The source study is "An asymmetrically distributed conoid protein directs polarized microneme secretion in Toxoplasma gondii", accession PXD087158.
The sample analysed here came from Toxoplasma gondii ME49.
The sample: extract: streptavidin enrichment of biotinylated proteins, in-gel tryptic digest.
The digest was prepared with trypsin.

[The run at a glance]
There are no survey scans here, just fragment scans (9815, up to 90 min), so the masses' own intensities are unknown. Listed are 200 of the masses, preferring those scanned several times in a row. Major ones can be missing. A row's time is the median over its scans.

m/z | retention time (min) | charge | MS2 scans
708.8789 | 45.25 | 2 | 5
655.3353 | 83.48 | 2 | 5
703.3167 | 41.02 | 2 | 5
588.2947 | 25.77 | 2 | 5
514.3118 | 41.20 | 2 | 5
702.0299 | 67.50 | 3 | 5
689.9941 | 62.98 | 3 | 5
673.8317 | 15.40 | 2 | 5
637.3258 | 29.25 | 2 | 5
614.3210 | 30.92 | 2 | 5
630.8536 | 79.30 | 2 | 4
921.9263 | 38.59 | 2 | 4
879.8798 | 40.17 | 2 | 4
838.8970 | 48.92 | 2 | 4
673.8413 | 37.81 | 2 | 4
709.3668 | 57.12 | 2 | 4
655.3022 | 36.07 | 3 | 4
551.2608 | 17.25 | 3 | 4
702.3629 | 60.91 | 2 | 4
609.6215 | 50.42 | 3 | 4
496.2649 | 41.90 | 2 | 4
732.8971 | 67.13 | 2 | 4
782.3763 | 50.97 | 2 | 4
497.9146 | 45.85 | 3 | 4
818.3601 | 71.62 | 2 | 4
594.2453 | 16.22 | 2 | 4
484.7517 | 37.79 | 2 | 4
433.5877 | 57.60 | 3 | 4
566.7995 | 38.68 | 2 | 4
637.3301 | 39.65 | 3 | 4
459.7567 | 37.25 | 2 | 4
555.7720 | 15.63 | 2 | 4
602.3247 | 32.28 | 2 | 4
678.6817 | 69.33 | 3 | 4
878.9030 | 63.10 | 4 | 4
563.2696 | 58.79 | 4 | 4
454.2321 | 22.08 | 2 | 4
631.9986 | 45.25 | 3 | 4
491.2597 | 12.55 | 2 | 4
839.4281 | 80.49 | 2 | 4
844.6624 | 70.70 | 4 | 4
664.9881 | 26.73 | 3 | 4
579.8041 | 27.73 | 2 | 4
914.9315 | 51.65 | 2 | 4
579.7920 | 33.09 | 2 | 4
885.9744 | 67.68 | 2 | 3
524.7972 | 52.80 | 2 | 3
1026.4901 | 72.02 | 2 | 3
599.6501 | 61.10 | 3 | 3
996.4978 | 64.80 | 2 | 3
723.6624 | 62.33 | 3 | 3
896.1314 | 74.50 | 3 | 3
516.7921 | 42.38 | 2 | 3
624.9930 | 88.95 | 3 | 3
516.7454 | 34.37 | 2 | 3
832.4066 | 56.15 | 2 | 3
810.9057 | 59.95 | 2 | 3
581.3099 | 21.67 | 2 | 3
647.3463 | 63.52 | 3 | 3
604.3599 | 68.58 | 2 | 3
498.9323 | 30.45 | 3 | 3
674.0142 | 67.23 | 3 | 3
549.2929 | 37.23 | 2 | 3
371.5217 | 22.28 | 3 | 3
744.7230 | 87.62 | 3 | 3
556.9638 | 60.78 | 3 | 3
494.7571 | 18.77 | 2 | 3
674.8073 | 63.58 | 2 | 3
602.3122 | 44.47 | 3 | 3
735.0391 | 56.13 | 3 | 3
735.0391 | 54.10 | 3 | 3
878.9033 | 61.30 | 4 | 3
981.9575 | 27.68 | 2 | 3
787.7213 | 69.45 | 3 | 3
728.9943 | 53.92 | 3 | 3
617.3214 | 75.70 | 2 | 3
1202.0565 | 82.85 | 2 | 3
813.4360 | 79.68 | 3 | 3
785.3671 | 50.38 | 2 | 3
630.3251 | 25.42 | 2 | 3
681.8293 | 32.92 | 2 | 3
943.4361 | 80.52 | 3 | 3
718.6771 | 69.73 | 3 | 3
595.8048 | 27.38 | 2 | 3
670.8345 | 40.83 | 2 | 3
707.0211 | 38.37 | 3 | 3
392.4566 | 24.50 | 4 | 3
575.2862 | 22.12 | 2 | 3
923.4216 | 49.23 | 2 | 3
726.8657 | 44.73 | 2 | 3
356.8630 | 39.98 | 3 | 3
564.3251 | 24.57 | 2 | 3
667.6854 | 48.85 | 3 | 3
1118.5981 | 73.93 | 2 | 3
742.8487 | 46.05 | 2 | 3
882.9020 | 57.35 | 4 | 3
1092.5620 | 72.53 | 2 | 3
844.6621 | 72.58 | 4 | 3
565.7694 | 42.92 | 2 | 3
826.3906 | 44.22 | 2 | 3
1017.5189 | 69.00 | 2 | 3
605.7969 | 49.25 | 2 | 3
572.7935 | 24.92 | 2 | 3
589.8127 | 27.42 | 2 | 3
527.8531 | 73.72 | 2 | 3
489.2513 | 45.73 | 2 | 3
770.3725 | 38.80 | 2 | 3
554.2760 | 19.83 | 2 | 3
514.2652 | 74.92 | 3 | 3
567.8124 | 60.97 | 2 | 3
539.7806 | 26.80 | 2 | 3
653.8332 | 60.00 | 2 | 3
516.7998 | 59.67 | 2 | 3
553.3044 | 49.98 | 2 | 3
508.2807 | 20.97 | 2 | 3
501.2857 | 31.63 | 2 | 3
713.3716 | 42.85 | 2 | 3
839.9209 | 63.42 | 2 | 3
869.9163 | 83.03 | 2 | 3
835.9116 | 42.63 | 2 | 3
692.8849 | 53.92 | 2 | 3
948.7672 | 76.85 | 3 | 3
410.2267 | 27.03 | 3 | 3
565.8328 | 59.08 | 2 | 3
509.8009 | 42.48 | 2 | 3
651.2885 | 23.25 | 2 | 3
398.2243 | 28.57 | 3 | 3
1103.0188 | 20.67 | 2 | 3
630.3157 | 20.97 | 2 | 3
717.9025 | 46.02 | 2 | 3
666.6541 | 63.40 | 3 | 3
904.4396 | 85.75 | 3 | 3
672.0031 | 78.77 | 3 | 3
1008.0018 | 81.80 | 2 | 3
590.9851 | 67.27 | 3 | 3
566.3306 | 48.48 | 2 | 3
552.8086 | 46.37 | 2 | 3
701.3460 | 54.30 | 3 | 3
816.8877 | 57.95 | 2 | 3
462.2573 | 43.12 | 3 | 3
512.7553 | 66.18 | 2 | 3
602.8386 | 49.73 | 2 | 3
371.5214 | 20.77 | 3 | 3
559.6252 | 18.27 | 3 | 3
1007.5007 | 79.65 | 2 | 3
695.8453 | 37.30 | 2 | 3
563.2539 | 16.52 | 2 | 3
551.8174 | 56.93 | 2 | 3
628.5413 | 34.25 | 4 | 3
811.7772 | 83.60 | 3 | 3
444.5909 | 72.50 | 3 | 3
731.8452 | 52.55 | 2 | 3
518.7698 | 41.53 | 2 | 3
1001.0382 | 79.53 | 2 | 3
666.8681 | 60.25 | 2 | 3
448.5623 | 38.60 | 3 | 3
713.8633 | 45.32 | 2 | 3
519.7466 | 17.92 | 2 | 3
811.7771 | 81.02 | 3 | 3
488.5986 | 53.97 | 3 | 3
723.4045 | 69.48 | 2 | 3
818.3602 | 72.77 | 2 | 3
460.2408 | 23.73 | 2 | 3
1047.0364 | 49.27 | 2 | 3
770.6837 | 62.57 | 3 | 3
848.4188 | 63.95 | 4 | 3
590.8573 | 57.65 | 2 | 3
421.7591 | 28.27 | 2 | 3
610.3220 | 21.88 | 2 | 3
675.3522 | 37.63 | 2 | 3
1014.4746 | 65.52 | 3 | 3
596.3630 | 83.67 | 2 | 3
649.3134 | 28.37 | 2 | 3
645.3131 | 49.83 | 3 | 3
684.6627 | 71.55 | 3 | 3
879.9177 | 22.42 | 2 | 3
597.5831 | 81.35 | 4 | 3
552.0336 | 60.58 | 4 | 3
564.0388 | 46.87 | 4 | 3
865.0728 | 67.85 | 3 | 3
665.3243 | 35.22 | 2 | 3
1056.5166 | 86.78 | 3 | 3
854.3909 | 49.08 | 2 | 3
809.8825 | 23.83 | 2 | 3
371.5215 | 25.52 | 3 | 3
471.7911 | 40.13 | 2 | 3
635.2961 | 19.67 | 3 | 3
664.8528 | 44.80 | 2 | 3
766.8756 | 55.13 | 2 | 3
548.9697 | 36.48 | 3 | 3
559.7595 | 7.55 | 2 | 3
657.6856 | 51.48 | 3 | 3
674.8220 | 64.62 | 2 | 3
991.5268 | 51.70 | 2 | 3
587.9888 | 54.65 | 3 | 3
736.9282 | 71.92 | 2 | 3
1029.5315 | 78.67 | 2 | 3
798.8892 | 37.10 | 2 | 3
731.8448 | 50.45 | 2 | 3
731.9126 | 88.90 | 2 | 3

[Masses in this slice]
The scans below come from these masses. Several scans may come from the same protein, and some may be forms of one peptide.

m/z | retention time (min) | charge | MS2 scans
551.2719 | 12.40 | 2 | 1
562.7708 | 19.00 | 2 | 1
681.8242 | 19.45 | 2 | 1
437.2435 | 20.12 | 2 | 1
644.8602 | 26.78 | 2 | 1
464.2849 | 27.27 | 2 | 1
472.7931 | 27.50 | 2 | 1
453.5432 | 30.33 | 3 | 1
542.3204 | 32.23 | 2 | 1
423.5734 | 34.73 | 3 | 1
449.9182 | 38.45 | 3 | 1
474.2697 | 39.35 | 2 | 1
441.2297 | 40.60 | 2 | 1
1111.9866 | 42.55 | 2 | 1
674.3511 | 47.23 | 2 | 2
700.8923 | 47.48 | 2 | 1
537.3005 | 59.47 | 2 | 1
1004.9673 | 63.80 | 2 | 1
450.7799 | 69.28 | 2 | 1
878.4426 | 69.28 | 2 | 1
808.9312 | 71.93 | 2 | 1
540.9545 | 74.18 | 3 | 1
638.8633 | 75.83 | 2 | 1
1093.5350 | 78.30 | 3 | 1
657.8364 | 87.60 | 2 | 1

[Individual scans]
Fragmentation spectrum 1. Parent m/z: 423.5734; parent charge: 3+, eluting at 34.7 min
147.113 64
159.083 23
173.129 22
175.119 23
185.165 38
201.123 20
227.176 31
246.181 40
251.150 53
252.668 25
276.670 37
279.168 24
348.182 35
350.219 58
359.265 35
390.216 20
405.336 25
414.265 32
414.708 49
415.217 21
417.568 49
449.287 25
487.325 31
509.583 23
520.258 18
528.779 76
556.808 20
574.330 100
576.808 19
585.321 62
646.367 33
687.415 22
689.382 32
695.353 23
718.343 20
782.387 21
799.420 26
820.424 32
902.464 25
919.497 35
Assignment: VLHVMDSQLVK
Probability: 0.99
Protein: Uncharacterized protein (TGME49_221510, A0A125YPT9)
Assigned peaks:
| m/z | ion |
|---|---|
| 528.78 | y_9²⁺ |
| 147.11 | y_1 |
| 585.32 | y_10²⁺ |
| 350.22 | b_3 |
| 251.15 | internal-LH |
| 417.57 | prec-H2O³⁺ |
| 246.18 | y_2 |
| 185.17 | a_2 |
| 919.50 | y_8 |
| 348.18 | b_6²⁺ |
| 359.27 | y_3 |
| 820.42 | y_7 |
| 689.38 | y_6 |
| 487.33 | y_4 |
| 449.29 | b_4 |
| 902.46 | y_8-NH3 |
| 279.17 | y_5-NH3²⁺ |
| 695.35 | b_6 |
| 782.39 | b_7 |
| 576.81 | y_10-NH3²⁺ |

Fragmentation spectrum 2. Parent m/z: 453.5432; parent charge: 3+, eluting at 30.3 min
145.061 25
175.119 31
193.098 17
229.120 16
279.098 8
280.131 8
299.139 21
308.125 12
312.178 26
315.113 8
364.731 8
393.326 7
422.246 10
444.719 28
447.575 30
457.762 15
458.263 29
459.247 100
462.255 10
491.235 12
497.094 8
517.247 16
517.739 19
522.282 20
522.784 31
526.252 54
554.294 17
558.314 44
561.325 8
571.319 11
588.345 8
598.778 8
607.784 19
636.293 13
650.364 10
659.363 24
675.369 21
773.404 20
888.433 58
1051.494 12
Assignment: SGYYDNTVFHR
Probability: 0.99
Protein: Peptidyl-prolyl cis-trans isomerase (TGME49_270560, A0A125YV51)
Assigned peaks:
| m/z | ion |
|---|---|
| 459.25 | y_3 |
| 888.43 | y_7 |
| 526.25 | y_8²⁺ |
| 558.31 | y_4 |
| 175.12 | y_1 |
| 444.72 | y_7²⁺ |
| 312.18 | y_2 |
| 145.06 | b_2 |
| 659.36 | y_5 |
| 773.40 | y_6 |
| 607.78 | y_9²⁺ |
| 517.74 | y_8-NH3²⁺ |
| 517.25 | y_8-H2O²⁺ |
| 636.29 | y_10²⁺ |
| 1051.49 | y_8 |
| 308.13 | b_3 |
| 279.10 | internal-YD |
| 280.13 | a_3 |
| 598.78 | y_9-H2O²⁺ |

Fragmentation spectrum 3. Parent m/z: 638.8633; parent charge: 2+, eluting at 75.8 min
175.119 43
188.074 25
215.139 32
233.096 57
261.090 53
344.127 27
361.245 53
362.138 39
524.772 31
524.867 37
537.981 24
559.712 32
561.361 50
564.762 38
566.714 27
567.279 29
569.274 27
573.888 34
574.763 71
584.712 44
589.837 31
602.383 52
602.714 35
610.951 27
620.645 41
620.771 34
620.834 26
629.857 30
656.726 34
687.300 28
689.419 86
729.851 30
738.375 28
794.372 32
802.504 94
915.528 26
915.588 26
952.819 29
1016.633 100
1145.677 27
Assignment: METLLQSLLTK
Probability: 0.99
Protein: DnaK family protein (TGME49_219310, A0A125YW69)
Assigned peaks:
| m/z | ion |
|---|---|
| 1016.63 | y_9 |
| 802.50 | y_7 |
| 689.42 | y_6 |
| 233.10 | a_2 |
| 361.25 | y_3 |
| 261.09 | b_2 |
| 561.36 | y_5 |
| 362.14 | b_3 |
| 215.14 | internal-TL |
| 629.86 | prec-H2O²⁺ |
| 1145.68 | y_10 |
| 344.13 | b_3-H2O |
| 915.59 | y_8 |

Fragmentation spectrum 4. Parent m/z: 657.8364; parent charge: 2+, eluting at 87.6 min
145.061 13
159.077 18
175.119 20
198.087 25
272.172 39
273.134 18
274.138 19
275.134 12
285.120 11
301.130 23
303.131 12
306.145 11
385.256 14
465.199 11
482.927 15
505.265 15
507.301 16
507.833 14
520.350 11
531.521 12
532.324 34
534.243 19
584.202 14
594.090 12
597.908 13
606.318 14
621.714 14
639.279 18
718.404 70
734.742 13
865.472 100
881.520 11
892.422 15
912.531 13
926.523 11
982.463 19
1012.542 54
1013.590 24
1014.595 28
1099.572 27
Assignment: GSASFFWFLPR
Probability: 0.99
Protein: Bacterial alpha-2-macroglobulin MG10 domain-containing protein (TGME49_215910, A0A125YHY7)
Assigned peaks:
| m/z | ion |
|---|---|
| 865.47 | y_6 |
| 718.40 | y_5 |
| 1012.54 | y_7 |
| 272.17 | y_2 |
| 532.32 | y_4 |
| 1099.57 | y_8 |
| 198.09 | b_3-H2O |
| 175.12 | y_1 |
| 159.08 | internal-SA |
| 385.26 | y_3 |
| 145.06 | b_2 |
| 303.13 | b_4 |
| 275.13 | a_4 |
| 285.12 | b_4-H2O |
| 306.15 | internal-ASF |

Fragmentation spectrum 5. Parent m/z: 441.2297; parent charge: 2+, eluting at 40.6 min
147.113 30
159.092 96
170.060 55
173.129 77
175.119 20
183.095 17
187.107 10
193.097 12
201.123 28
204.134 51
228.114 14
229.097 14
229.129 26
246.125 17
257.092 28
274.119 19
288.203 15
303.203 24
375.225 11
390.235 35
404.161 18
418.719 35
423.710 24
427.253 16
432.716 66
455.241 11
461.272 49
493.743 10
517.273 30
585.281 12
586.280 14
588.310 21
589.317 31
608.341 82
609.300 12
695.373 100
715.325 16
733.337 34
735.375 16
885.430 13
Assignment: WSFASVGK
Probability: 0.99
Protein: CS domain-containing protein (TGME49_290730, S8G8H6)
Assigned peaks:
| m/z | ion |
|---|---|
| 695.37 | y_7 |
| 159.09 | immonium W |
| 608.34 | y_6 |
| 432.72 | prec-NH3²⁺ |
| 204.13 | y_2 |
| 461.27 | y_5 |
| 390.24 | y_4 |
| 147.11 | y_1 |
| 303.20 | y_3 |
| 274.12 | b_2 |
| 246.13 | a_2 |
| 187.11 | y_2-NH3 |

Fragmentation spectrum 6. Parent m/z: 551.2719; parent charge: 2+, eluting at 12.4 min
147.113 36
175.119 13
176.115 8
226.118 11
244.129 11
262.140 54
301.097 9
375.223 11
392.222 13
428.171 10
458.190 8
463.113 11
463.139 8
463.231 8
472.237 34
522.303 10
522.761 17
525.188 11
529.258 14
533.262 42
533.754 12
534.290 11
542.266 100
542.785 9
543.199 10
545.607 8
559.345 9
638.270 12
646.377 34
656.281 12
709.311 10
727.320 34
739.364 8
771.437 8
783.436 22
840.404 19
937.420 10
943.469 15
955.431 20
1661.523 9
Assignment: GTC(cam)HSIAIDK
Probability: 0.99
Protein: Cyclase-associated protein, putative (TGME49_310030, A0A125YN74)
Assigned peaks:
| m/z | ion |
|---|---|
| 542.27 | prec-H2O²⁺ |
| 262.14 | y_2 |
| 147.11 | y_1 |
| 646.38 | y_6 |
| 472.24 | y_8²⁺ |
| 727.32 | b_7 |
| 783.44 | y_7 |
| 955.43 | b_9 |
| 840.40 | b_8 |
| 522.76 | y_9²⁺ |
| 943.47 | y_8 |
| 392.22 | y_7²⁺ |
| 656.28 | b_6 |
| 638.27 | b_6-H2O |
| 375.22 | y_3 |
| 525.19 | b_5-H2O |
| 244.13 | y_2-H2O |
| 543.20 | b_5 |
| 709.31 | b_7-H2O |
| 937.42 | b_9-H2O |
| 559.35 | y_5 |
| 301.10 | b_3-H2O |
| 463.23 | y_8-H2O²⁺ |

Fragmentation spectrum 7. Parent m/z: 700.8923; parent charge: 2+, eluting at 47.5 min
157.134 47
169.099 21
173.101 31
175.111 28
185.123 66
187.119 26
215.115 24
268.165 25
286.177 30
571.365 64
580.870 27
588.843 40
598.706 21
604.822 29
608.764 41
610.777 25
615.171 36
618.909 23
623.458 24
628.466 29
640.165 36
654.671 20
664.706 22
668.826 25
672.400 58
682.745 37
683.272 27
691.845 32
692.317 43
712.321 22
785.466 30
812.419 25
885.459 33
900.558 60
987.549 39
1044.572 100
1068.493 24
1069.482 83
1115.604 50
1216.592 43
Assignment: ALTAGSDITPVSLR
Probability: 0.90
Protein: MIZ/SP-RING zinc finger domain-containing protein (TGME49_244910, S8GPW1)
Assigned peaks:
| m/z | ion |
|---|---|
| 1044.57 | y_10 |
| 571.37 | y_5 |
| 672.40 | y_6 |
| 1115.60 | y_11 |
| 157.13 | a_2 |
| 987.55 | y_9 |
| 286.18 | b_3 |
| 812.42 | b_9-H2O |
| 268.17 | b_3-H2O |

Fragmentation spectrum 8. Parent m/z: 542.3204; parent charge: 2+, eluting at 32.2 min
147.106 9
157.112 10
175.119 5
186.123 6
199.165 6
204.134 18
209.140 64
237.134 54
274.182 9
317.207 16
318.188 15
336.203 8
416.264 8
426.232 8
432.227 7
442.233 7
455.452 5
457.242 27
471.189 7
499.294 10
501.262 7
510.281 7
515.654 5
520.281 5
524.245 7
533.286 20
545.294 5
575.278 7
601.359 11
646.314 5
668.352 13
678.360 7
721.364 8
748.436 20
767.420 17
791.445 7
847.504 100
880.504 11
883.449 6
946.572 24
Assignment: HVVFGQVLGK
Probability: 0.99
Protein: Peptidyl-prolyl cis-trans isomerase (TGME49_285760, A0A125YL73)
Assigned peaks:
| m/z | ion |
|---|---|
| 847.50 | y_8 |
| 209.14 | a_2 |
| 237.13 | b_2 |
| 946.57 | y_9 |
| 748.44 | y_7 |
| 204.13 | y_2 |
| 767.42 | b_7 |
| 668.35 | b_6 |
| 880.50 | b_8 |
| 336.20 | b_3 |
| 432.23 | internal-VFGQ |
| 186.12 | y_2-H2O |

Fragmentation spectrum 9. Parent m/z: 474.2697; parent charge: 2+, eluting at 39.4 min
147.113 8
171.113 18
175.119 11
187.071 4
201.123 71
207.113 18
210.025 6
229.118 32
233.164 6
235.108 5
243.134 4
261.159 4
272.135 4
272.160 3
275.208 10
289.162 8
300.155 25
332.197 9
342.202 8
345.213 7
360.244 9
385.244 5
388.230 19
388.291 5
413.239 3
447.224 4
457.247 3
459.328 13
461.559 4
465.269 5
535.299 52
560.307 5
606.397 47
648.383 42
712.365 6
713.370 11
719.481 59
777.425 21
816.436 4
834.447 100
Assignment: IGELFVNR
Probability: 0.99
Protein: YagE family protein (TGME49_268630, A0A125YNR4)
Assigned peaks:
| m/z | ion |
|---|---|
| 834.45 | y_7 |
| 535.30 | y_4 |
| 648.38 | y_5 |
| 300.16 | b_3 |
| 777.43 | y_6 |
| 388.23 | y_3 |
| 171.11 | b_2 |
| 175.12 | y_1 |
| 289.16 | y_2 |
| 233.16 | internal-LF-CO |
| 385.24 | a_4 |
| 560.31 | b_5 |
| 465.27 | prec-H2O²⁺ |
| 816.44 | y_7-H2O |
| 447.22 | internal-GELF |
| 187.07 | internal-GE |
| 272.14 | y_2-NH3 |
| 243.13 | internal-EL |
| 261.16 | internal-LF |
| 413.24 | b_4 |
| 272.16 | a_3 |

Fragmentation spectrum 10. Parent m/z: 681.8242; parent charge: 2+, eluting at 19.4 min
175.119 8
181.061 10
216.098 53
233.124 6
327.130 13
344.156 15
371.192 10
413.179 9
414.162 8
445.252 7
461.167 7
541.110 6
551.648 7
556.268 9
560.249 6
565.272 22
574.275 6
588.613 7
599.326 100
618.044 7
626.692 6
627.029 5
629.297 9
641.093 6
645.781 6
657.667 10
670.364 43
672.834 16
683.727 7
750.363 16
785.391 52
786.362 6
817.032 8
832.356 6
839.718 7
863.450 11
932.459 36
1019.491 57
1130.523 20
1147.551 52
Assignment: SQQSFDAPGAAQR
Probability: 0.99
Protein: U1-type domain-containing protein (TGME49_275310, S8G468)
Assigned peaks:
| m/z | ion |
|---|---|
| 599.33 | y_6 |
| 1019.49 | y_10 |
| 216.10 | b_2 |
| 1147.55 | y_11 |
| 785.39 | y_8 |
| 670.36 | y_7 |
| 932.46 | y_9 |
| 565.27 | y_11-H2O²⁺ |
| 1130.52 | y_11-NH3 |
| 344.16 | b_3 |
| 327.13 | b_3-NH3 |
| 413.18 | b_4-H2O |
| 629.30 | y_12-H2O²⁺ |
| 175.12 | y_1 |
| 414.16 | b_4-NH3 |
| 445.25 | y_4 |
| 560.25 | b_5-H2O |
| 574.28 | y_11²⁺ |

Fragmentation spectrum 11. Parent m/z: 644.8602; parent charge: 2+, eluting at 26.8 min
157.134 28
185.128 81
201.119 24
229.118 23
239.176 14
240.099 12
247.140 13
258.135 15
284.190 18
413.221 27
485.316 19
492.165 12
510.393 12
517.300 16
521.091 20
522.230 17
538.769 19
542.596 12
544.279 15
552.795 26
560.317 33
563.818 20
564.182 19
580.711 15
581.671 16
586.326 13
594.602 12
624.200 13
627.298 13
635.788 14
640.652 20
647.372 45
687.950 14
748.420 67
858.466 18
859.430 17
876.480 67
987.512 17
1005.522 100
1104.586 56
Assignment: LAVEQTSATLQK
Probability: 0.90
Protein: Bacterial alpha-2-macroglobulin MG10 domain-containing protein (TGME49_215910, A0A125YHY7)
Assigned peaks:
| m/z | ion |
|---|---|
| 1005.52 | y_9 |
| 185.13 | b_2 |
| 748.42 | y_7 |
| 876.48 | y_8 |
| 1104.59 | y_10 |
| 647.37 | y_6 |
| 157.13 | a_2 |
| 552.80 | y_10²⁺ |
| 229.12 | internal-VE |
| 858.47 | y_8-H2O |
| 987.51 | y_9-H2O |

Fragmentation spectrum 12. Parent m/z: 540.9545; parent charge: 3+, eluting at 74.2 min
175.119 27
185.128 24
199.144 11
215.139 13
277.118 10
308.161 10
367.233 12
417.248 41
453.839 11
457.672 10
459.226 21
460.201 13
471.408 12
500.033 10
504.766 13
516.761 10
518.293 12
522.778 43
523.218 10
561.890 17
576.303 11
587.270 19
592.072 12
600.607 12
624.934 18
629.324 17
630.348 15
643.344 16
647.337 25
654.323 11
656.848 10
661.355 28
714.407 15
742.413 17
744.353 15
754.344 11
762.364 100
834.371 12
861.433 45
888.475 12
Assignment: LAVFETVVDETIER
Probability: 0.99
Protein: YagE family protein (TGME49_268630, A0A125YNR4)
Assigned peaks:
| m/z | ion |
|---|---|
| 762.36 | y_6 |
| 861.43 | y_7 |
| 417.25 | y_3 |
| 661.36 | b_6 |
| 175.12 | y_1 |
| 647.34 | y_5 |
| 185.13 | b_2 |
| 629.32 | y_5-H2O |
| 742.41 | b_7-H2O |
| 643.34 | b_6-H2O |
| 744.35 | y_6-H2O |
| 215.14 | internal-TI |
| 518.29 | y_4 |
| 199.14 | internal-VV |
| 277.12 | internal-FE |

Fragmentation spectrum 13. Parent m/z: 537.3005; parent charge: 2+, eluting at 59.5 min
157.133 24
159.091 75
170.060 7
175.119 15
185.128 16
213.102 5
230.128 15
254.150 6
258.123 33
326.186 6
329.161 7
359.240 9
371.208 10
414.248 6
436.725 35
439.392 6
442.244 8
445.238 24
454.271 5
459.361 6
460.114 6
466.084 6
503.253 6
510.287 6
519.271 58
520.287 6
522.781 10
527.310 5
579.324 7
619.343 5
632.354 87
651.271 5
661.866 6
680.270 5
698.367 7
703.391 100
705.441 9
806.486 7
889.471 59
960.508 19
Assignment: LAWAIC(cam)ALR
Probability: 0.99
Protein: RAP domain-containing protein (TGME49_214750, S8G4E7)
Assigned peaks:
| m/z | ion |
|---|---|
| 703.39 | y_6 |
| 632.35 | y_5 |
| 159.09 | immonium W |
| 889.47 | y_7 |
| 519.27 | y_4 |
| 436.73 | y_7-NH3²⁺ |
| 258.12 | internal-AW |
| 157.13 | a_2 |
| 445.24 | y_7²⁺ |
| 960.51 | y_8 |
| 185.13 | b_2 |
| 230.13 | internal-AW-CO |
| 175.12 | y_1 |
| 371.21 | b_3 |
| 359.24 | y_3 |
| 442.24 | b_4 |
| 329.16 | internal-AWA |
| 414.25 | a_4 |

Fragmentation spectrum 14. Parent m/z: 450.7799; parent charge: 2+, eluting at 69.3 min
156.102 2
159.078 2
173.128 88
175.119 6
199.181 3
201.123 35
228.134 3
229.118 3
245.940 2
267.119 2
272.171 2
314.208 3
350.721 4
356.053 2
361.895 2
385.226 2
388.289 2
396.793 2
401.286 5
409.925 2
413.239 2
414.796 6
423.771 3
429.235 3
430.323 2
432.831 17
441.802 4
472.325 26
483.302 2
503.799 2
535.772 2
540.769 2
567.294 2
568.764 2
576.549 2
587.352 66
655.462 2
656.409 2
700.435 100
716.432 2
Assignment: SLIDALLR
Probability: 0.99
Protein: AAA family protein (TGME49_211690, S8GHS9)
Assigned peaks:
| m/z | ion |
|---|---|
| 700.44 | y_6 |
| 173.13 | a_2 |
| 587.35 | y_5 |
| 201.12 | b_2 |
| 472.33 | y_4 |
| 175.12 | y_1 |
| 401.29 | y_3 |
| 350.72 | y_6²⁺ |
| 229.12 | internal-ID |
| 314.21 | b_3 |
| 429.24 | b_4 |
| 413.24 | internal-LIDA |

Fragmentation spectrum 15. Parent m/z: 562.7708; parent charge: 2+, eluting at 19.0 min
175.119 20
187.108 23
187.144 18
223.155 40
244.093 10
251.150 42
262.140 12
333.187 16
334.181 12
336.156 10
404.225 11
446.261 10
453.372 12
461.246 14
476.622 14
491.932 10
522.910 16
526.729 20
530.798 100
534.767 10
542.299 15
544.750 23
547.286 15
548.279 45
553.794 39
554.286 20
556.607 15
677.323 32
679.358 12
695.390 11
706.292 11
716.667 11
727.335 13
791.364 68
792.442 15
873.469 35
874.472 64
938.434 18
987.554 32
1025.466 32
Assignment: VSFNESGASAR
Probability: 0.99
Protein: Bacterial alpha-2-macroglobulin MG10 domain-containing protein (TGME49_215910, A0A125YHY7)
Assigned peaks:
| m/z | ion |
|---|---|
| 791.36 | y_8 |
| 548.28 | y_6 |
| 677.32 | y_7 |
| 1025.47 | y_10 |
| 187.11 | b_2 |
| 175.12 | y_1 |
| 938.43 | y_9 |
| 333.19 | y_3 |
| 461.25 | y_5 |
| 404.23 | y_4 |

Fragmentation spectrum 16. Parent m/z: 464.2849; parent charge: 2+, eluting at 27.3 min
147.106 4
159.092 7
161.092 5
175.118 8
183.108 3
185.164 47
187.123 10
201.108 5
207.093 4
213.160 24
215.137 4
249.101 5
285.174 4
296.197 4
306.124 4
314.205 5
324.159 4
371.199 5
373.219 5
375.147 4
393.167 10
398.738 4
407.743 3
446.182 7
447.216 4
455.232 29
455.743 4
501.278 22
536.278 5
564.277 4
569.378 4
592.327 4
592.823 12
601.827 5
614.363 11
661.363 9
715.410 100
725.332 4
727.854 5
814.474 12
Assignment: IVTLQTPR
Probability: 0.99
Protein: U1-type domain-containing protein (TGME49_275310, S8G468)
Assigned peaks:
| m/z | ion |
|---|---|
| 715.41 | y_6 |
| 185.16 | a_2 |
| 213.16 | b_2 |
| 501.28 | y_4 |
| 814.47 | y_7 |
| 614.36 | y_5 |
| 175.12 | y_1 |
| 373.22 | y_3 |
| 314.21 | b_3 |
| 215.14 | internal-TL |
| 398.74 | y_7-H2O²⁺ |
| 296.20 | b_3-H2O |
| 407.74 | y_7²⁺ |

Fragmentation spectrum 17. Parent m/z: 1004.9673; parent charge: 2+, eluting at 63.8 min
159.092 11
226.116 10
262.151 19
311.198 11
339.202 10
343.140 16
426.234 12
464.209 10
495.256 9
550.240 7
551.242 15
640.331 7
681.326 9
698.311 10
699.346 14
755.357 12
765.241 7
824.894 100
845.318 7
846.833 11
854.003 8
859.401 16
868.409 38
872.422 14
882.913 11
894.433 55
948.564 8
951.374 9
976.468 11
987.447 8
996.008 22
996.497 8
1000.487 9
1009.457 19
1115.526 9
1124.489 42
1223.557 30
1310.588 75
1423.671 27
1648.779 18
Assignment: WSSPGALSVDDPVFSSDSR
Probability: 0.99
Protein: CS domain-containing protein (TGME49_290730, S8G8H6)
Assigned peaks:
| m/z | ion |
|---|---|
| 824.89 | y_16²⁺ |
| 1310.59 | y_12 |
| 894.43 | y_8 |
| 1124.49 | y_10 |
| 868.41 | y_17²⁺ |
| 1223.56 | y_11 |
| 1423.67 | y_13 |
| 262.15 | y_2 |
| 1009.46 | y_9 |
| 1648.78 | y_16 |
| 343.14 | b_3-H2O |
| 859.40 | y_17-H2O²⁺ |
| 551.24 | y_5 |
| 699.35 | b_7 |
| 426.23 | internal-PGALS |
| 159.09 | immonium W |
| 698.31 | y_6 |
| 464.21 | y_4 |
| 339.20 | internal-PGAL |

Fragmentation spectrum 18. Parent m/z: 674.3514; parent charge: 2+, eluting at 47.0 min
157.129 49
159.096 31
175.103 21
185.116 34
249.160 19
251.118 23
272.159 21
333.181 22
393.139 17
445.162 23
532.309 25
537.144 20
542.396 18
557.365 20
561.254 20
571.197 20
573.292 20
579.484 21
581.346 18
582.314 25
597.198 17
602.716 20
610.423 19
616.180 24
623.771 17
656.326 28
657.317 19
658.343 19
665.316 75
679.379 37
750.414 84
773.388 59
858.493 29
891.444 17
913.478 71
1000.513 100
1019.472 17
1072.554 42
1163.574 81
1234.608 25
Assignment: LAYSYAFAQSVK
Probability: 0.99
Protein: YagE family protein (TGME49_268630, A0A125YNR4)
Assigned peaks:
| m/z | ion |
|---|---|
| 1000.51 | y_9 |
| 750.41 | y_7 |
| 1163.57 | y_10 |
| 913.48 | y_8 |
| 679.38 | y_6 |
| 532.31 | y_5 |
| 1234.61 | y_11 |

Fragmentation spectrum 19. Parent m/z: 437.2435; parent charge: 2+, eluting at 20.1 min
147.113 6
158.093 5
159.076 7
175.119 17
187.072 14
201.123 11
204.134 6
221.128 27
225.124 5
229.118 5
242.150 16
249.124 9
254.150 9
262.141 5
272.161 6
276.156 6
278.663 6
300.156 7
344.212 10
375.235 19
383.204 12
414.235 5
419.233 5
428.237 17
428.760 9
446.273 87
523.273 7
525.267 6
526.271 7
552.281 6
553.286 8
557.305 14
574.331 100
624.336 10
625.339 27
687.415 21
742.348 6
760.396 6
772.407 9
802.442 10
Assignment: ADIQASIR
Probability: 0.99
Protein: YagE family protein (TGME49_268630, A0A125YNR4)
Assigned peaks:
| m/z | ion |
|---|---|
| 574.33 | y_5 |
| 446.27 | y_4 |
| 687.42 | y_6 |
| 375.24 | y_3 |
| 175.12 | y_1 |
| 428.24 | prec-H2O²⁺ |
| 242.15 | internal-IQ |
| 187.07 | b_2 |
| 557.31 | y_5-NH3 |
| 201.12 | internal-SI |
| 802.44 | y_7 |
| 344.21 | y_6²⁺ |
| 300.16 | b_3 |
| 159.08 | a_2 |
| 272.16 | a_3 |
| 278.66 | y_5-H2O²⁺ |
| 229.12 | internal-DI |
| 158.09 | y_1-NH3 |

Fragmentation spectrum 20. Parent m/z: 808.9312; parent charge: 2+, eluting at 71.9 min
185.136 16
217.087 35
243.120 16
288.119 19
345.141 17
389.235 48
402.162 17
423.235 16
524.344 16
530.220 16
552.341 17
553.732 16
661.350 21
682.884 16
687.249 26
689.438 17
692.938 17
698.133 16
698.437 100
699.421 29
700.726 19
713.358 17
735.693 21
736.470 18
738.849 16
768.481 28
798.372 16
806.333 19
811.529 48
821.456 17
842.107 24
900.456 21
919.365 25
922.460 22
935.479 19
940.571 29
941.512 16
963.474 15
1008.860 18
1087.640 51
Assignment: TDAGGQFELPLVLEK
Probability: 0.99
Protein: Bacterial alpha-2-macroglobulin MG10 domain-containing protein (TGME49_215910, A0A125YHY7)
Assigned peaks:
| m/z | ion |
|---|---|
| 1087.64 | y_9 |
| 389.24 | y_3 |
| 811.53 | y_7 |
| 940.57 | y_8 |
| 806.33 | b_8 |
| 288.12 | b_3 |
| 552.34 | internal-PLVLE |
| 345.14 | b_4 |
| 402.16 | b_5 |
| 530.22 | b_6 |

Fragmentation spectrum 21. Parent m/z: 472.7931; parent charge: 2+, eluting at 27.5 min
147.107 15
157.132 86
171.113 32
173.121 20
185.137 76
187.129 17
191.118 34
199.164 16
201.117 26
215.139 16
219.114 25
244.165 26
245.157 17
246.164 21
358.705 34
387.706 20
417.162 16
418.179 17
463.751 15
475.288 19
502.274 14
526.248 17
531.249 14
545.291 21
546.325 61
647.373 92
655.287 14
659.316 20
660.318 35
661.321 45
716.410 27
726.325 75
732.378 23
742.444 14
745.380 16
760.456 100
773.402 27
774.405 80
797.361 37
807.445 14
Assignment: ALLTAGATVK
Probability: 0.90
Protein: RAP domain-containing protein (TGME49_214750, S8G4E7)
Assigned peaks:
| m/z | ion |
|---|---|
| 760.46 | y_8 |
| 647.37 | y_7 |
| 157.13 | a_2 |
| 546.33 | y_6 |
| 475.29 | y_5 |
| 742.44 | y_8-H2O |

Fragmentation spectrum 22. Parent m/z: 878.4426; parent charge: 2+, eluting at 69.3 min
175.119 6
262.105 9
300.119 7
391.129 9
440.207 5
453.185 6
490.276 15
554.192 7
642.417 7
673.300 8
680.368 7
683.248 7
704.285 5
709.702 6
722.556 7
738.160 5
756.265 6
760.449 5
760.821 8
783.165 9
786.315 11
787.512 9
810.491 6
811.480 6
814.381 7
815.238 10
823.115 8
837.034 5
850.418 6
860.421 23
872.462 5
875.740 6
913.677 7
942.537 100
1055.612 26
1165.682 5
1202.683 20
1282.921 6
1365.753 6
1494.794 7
Assignment: TC(cam)EYFLPTAGNLLTR
Probability: 0.90
Protein: Bacterial alpha-2-macroglobulin MG10 domain-containing protein (TGME49_215910, A0A125YHY7)
Assigned peaks:
| m/z | ion |
|---|---|
| 942.54 | y_9 |
| 1055.61 | y_10 |
| 1202.68 | y_11 |
| 391.13 | b_3 |
| 683.25 | b_5-H2O |
| 554.19 | b_4 |
| 1494.79 | y_13 |
| 175.12 | y_1 |
| 1365.75 | y_12 |

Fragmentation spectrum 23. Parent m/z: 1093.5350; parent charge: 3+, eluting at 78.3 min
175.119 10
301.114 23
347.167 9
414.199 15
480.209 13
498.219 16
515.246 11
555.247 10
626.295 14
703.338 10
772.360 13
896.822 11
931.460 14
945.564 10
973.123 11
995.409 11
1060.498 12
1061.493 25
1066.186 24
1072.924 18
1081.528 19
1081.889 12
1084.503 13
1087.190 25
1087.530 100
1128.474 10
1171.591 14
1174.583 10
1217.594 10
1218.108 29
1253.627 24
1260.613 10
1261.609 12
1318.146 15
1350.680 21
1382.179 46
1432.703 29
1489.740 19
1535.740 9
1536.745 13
Assignment: unassigned

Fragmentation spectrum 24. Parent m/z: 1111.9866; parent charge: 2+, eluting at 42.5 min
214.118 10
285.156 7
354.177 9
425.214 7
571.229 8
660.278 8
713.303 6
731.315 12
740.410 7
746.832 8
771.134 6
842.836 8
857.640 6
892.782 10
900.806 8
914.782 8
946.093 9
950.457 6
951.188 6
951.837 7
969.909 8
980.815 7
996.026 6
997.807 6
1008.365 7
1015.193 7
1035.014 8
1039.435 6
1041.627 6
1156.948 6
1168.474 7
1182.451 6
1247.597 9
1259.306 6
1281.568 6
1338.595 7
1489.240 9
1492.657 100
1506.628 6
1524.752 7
Assignment: AAAASAGC(cam)APGGIEENYDDIDR
Probability: 0.90
Protein: U1-type domain-containing protein (TGME49_275310, S8G468)
Assigned peaks:
| m/z | ion |
|---|---|
| 1492.66 | y_13 |
| 731.32 | b_9 |
| 214.12 | b_3 |
| 354.18 | b_5-H2O |
| 746.83 | y_13²⁺ |
| 660.28 | b_8 |
| 969.91 | y_18²⁺ |
| 425.21 | b_6-H2O |
| 1168.47 | y_9 |
| 285.16 | b_4 |
| 1281.57 | y_10 |
| 713.30 | b_9-H2O |
| 1039.44 | y_8 |

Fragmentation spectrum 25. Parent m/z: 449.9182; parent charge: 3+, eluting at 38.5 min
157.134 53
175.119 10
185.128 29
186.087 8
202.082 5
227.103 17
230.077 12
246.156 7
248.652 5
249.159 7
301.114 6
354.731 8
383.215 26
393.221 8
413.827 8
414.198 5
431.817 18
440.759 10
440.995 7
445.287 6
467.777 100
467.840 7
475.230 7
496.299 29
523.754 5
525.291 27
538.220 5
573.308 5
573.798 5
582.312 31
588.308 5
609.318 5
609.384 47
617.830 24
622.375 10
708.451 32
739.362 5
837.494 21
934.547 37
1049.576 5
Assignment: LANDPEVLLHAR
Probability: 0.99
Protein: RAP domain-containing protein (TGME49_214750, S8G4E7)
Assigned peaks:
| m/z | ion |
|---|---|
| 467.78 | y_8²⁺ |
| 157.13 | a_2 |
| 609.38 | y_5 |
| 934.55 | y_8 |
| 708.45 | y_6 |
| 582.31 | y_10²⁺ |
| 185.13 | b_2 |
| 496.30 | y_4 |
| 525.29 | y_9²⁺ |
| 383.22 | y_3 |
| 617.83 | y_11²⁺ |
| 837.49 | y_7 |
| 227.10 | internal-PE |
| 230.08 | internal-ND |
| 175.12 | y_1 |
| 186.09 | internal-AN |
| 354.73 | y_6²⁺ |
| 246.16 | y_2 |
| 301.11 | internal-AND |
| 573.31 | y_10-H2O²⁺ |
| 1049.58 | y_9 |
| 202.08 | internal-ND-CO |
| 573.80 | y_10-NH3²⁺ |
| 609.32 | y_11-NH3²⁺ |
| 414.20 | b_4 |
| 739.36 | b_7 |
| 248.65 | y_4²⁺ |

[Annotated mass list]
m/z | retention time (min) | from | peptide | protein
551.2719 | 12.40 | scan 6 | GTC(cam)HSIAIDK | Cyclase-associated protein, putative (A0A125YN74)
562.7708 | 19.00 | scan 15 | VSFNESGASAR | Bacterial alpha-2-macroglobulin MG10 domain-containing protein (A0A125YHY7)
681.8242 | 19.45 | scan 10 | SQQSFDAPGAAQR | U1-type domain-containing protein (S8G468)
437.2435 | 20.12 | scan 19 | ADIQASIR | YagE family protein (A0A125YNR4)
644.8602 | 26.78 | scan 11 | LAVEQTSATLQK | Bacterial alpha-2-macroglobulin MG10 domain-containing protein (A0A125YHY7)
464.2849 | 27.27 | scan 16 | IVTLQTPR | U1-type domain-containing protein (S8G468)
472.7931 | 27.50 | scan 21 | ALLTAGATVK | RAP domain-containing protein (S8G4E7)
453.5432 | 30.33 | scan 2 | SGYYDNTVFHR | Peptidyl-prolyl cis-trans isomerase (A0A125YV51)
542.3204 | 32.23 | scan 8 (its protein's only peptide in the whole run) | HVVFGQVLGK | Peptidyl-prolyl cis-trans isomerase (A0A125YL73) (rests on one peptide)
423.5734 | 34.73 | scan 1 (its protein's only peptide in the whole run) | VLHVMDSQLVK | Uncharacterized protein (A0A125YPT9) (rests on one peptide)
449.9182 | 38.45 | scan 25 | LANDPEVLLHAR | RAP domain-containing protein (S8G4E7)
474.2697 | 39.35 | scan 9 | IGELFVNR | YagE family protein (A0A125YNR4)
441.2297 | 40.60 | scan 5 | WSFASVGK | CS domain-containing protein (S8G8H6)
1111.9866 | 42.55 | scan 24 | AAAASAGC(cam)APGGIEENYDDIDR | U1-type domain-containing protein (S8G468)
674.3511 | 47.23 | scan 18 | LAYSYAFAQSVK | YagE family protein (A0A125YNR4)
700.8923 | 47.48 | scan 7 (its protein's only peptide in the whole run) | ALTAGSDITPVSLR | MIZ/SP-RING zinc finger domain-containing protein (S8GPW1) (rests on one peptide)
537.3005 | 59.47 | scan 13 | LAWAIC(cam)ALR | RAP domain-containing protein (S8G4E7)
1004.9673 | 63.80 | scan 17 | WSSPGALSVDDPVFSSDSR | CS domain-containing protein (S8G8H6)
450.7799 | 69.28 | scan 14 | SLIDALLR | AAA family protein (S8GHS9)
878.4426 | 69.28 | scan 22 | TC(cam)EYFLPTAGNLLTR | Bacterial alpha-2-macroglobulin MG10 domain-containing protein (A0A125YHY7)
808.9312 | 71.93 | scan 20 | TDAGGQFELPLVLEK | Bacterial alpha-2-macroglobulin MG10 domain-containing protein (A0A125YHY7)
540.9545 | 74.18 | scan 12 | LAVFETVVDETIER | YagE family protein (A0A125YNR4)
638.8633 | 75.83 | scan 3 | METLLQSLLTK | DnaK family protein (A0A125YW69)
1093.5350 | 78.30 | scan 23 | unassigned | -
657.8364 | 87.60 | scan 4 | GSASFFWFLPR | Bacterial alpha-2-macroglobulin MG10 domain-containing protein (A0A125YHY7)

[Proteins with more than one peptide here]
- Scans 4, 11, 15, 20 and 22: 5 peptides of Bacterial alpha-2-macroglobulin MG10 domain-containing protein (TGME49_215910, A0A125YHY7). These scans cover residues 547-558, 1279-1293, 1521-1535, 1706-1716 and 2885-2895 of its 3029 residues.
- Scans 5 and 17: 2 peptides of CS domain-containing protein (TGME49_290730, S8G8H6). These scans cover residues 239-257 and 291-298 of its 380 residues.
- Scans 9, 12, 18 and 19: 4 peptides of YagE family protein (TGME49_268630, A0A125YNR4). These scans cover residues 58-65, 196-221 and 246-253 of its 350 residues.
- Scans 10, 16 and 24: 3 peptides of U1-type domain-containing protein (TGME49_275310, S8G468). These scans cover residues 350-357, 437-449 and 455-476 of its 551 residues.
- Scans 13, 21 and 25: 3 peptides of RAP domain-containing protein (TGME49_214750, S8G4E7). These scans cover residues 380-391, 829-837 and 929-938 of its 1108 residues.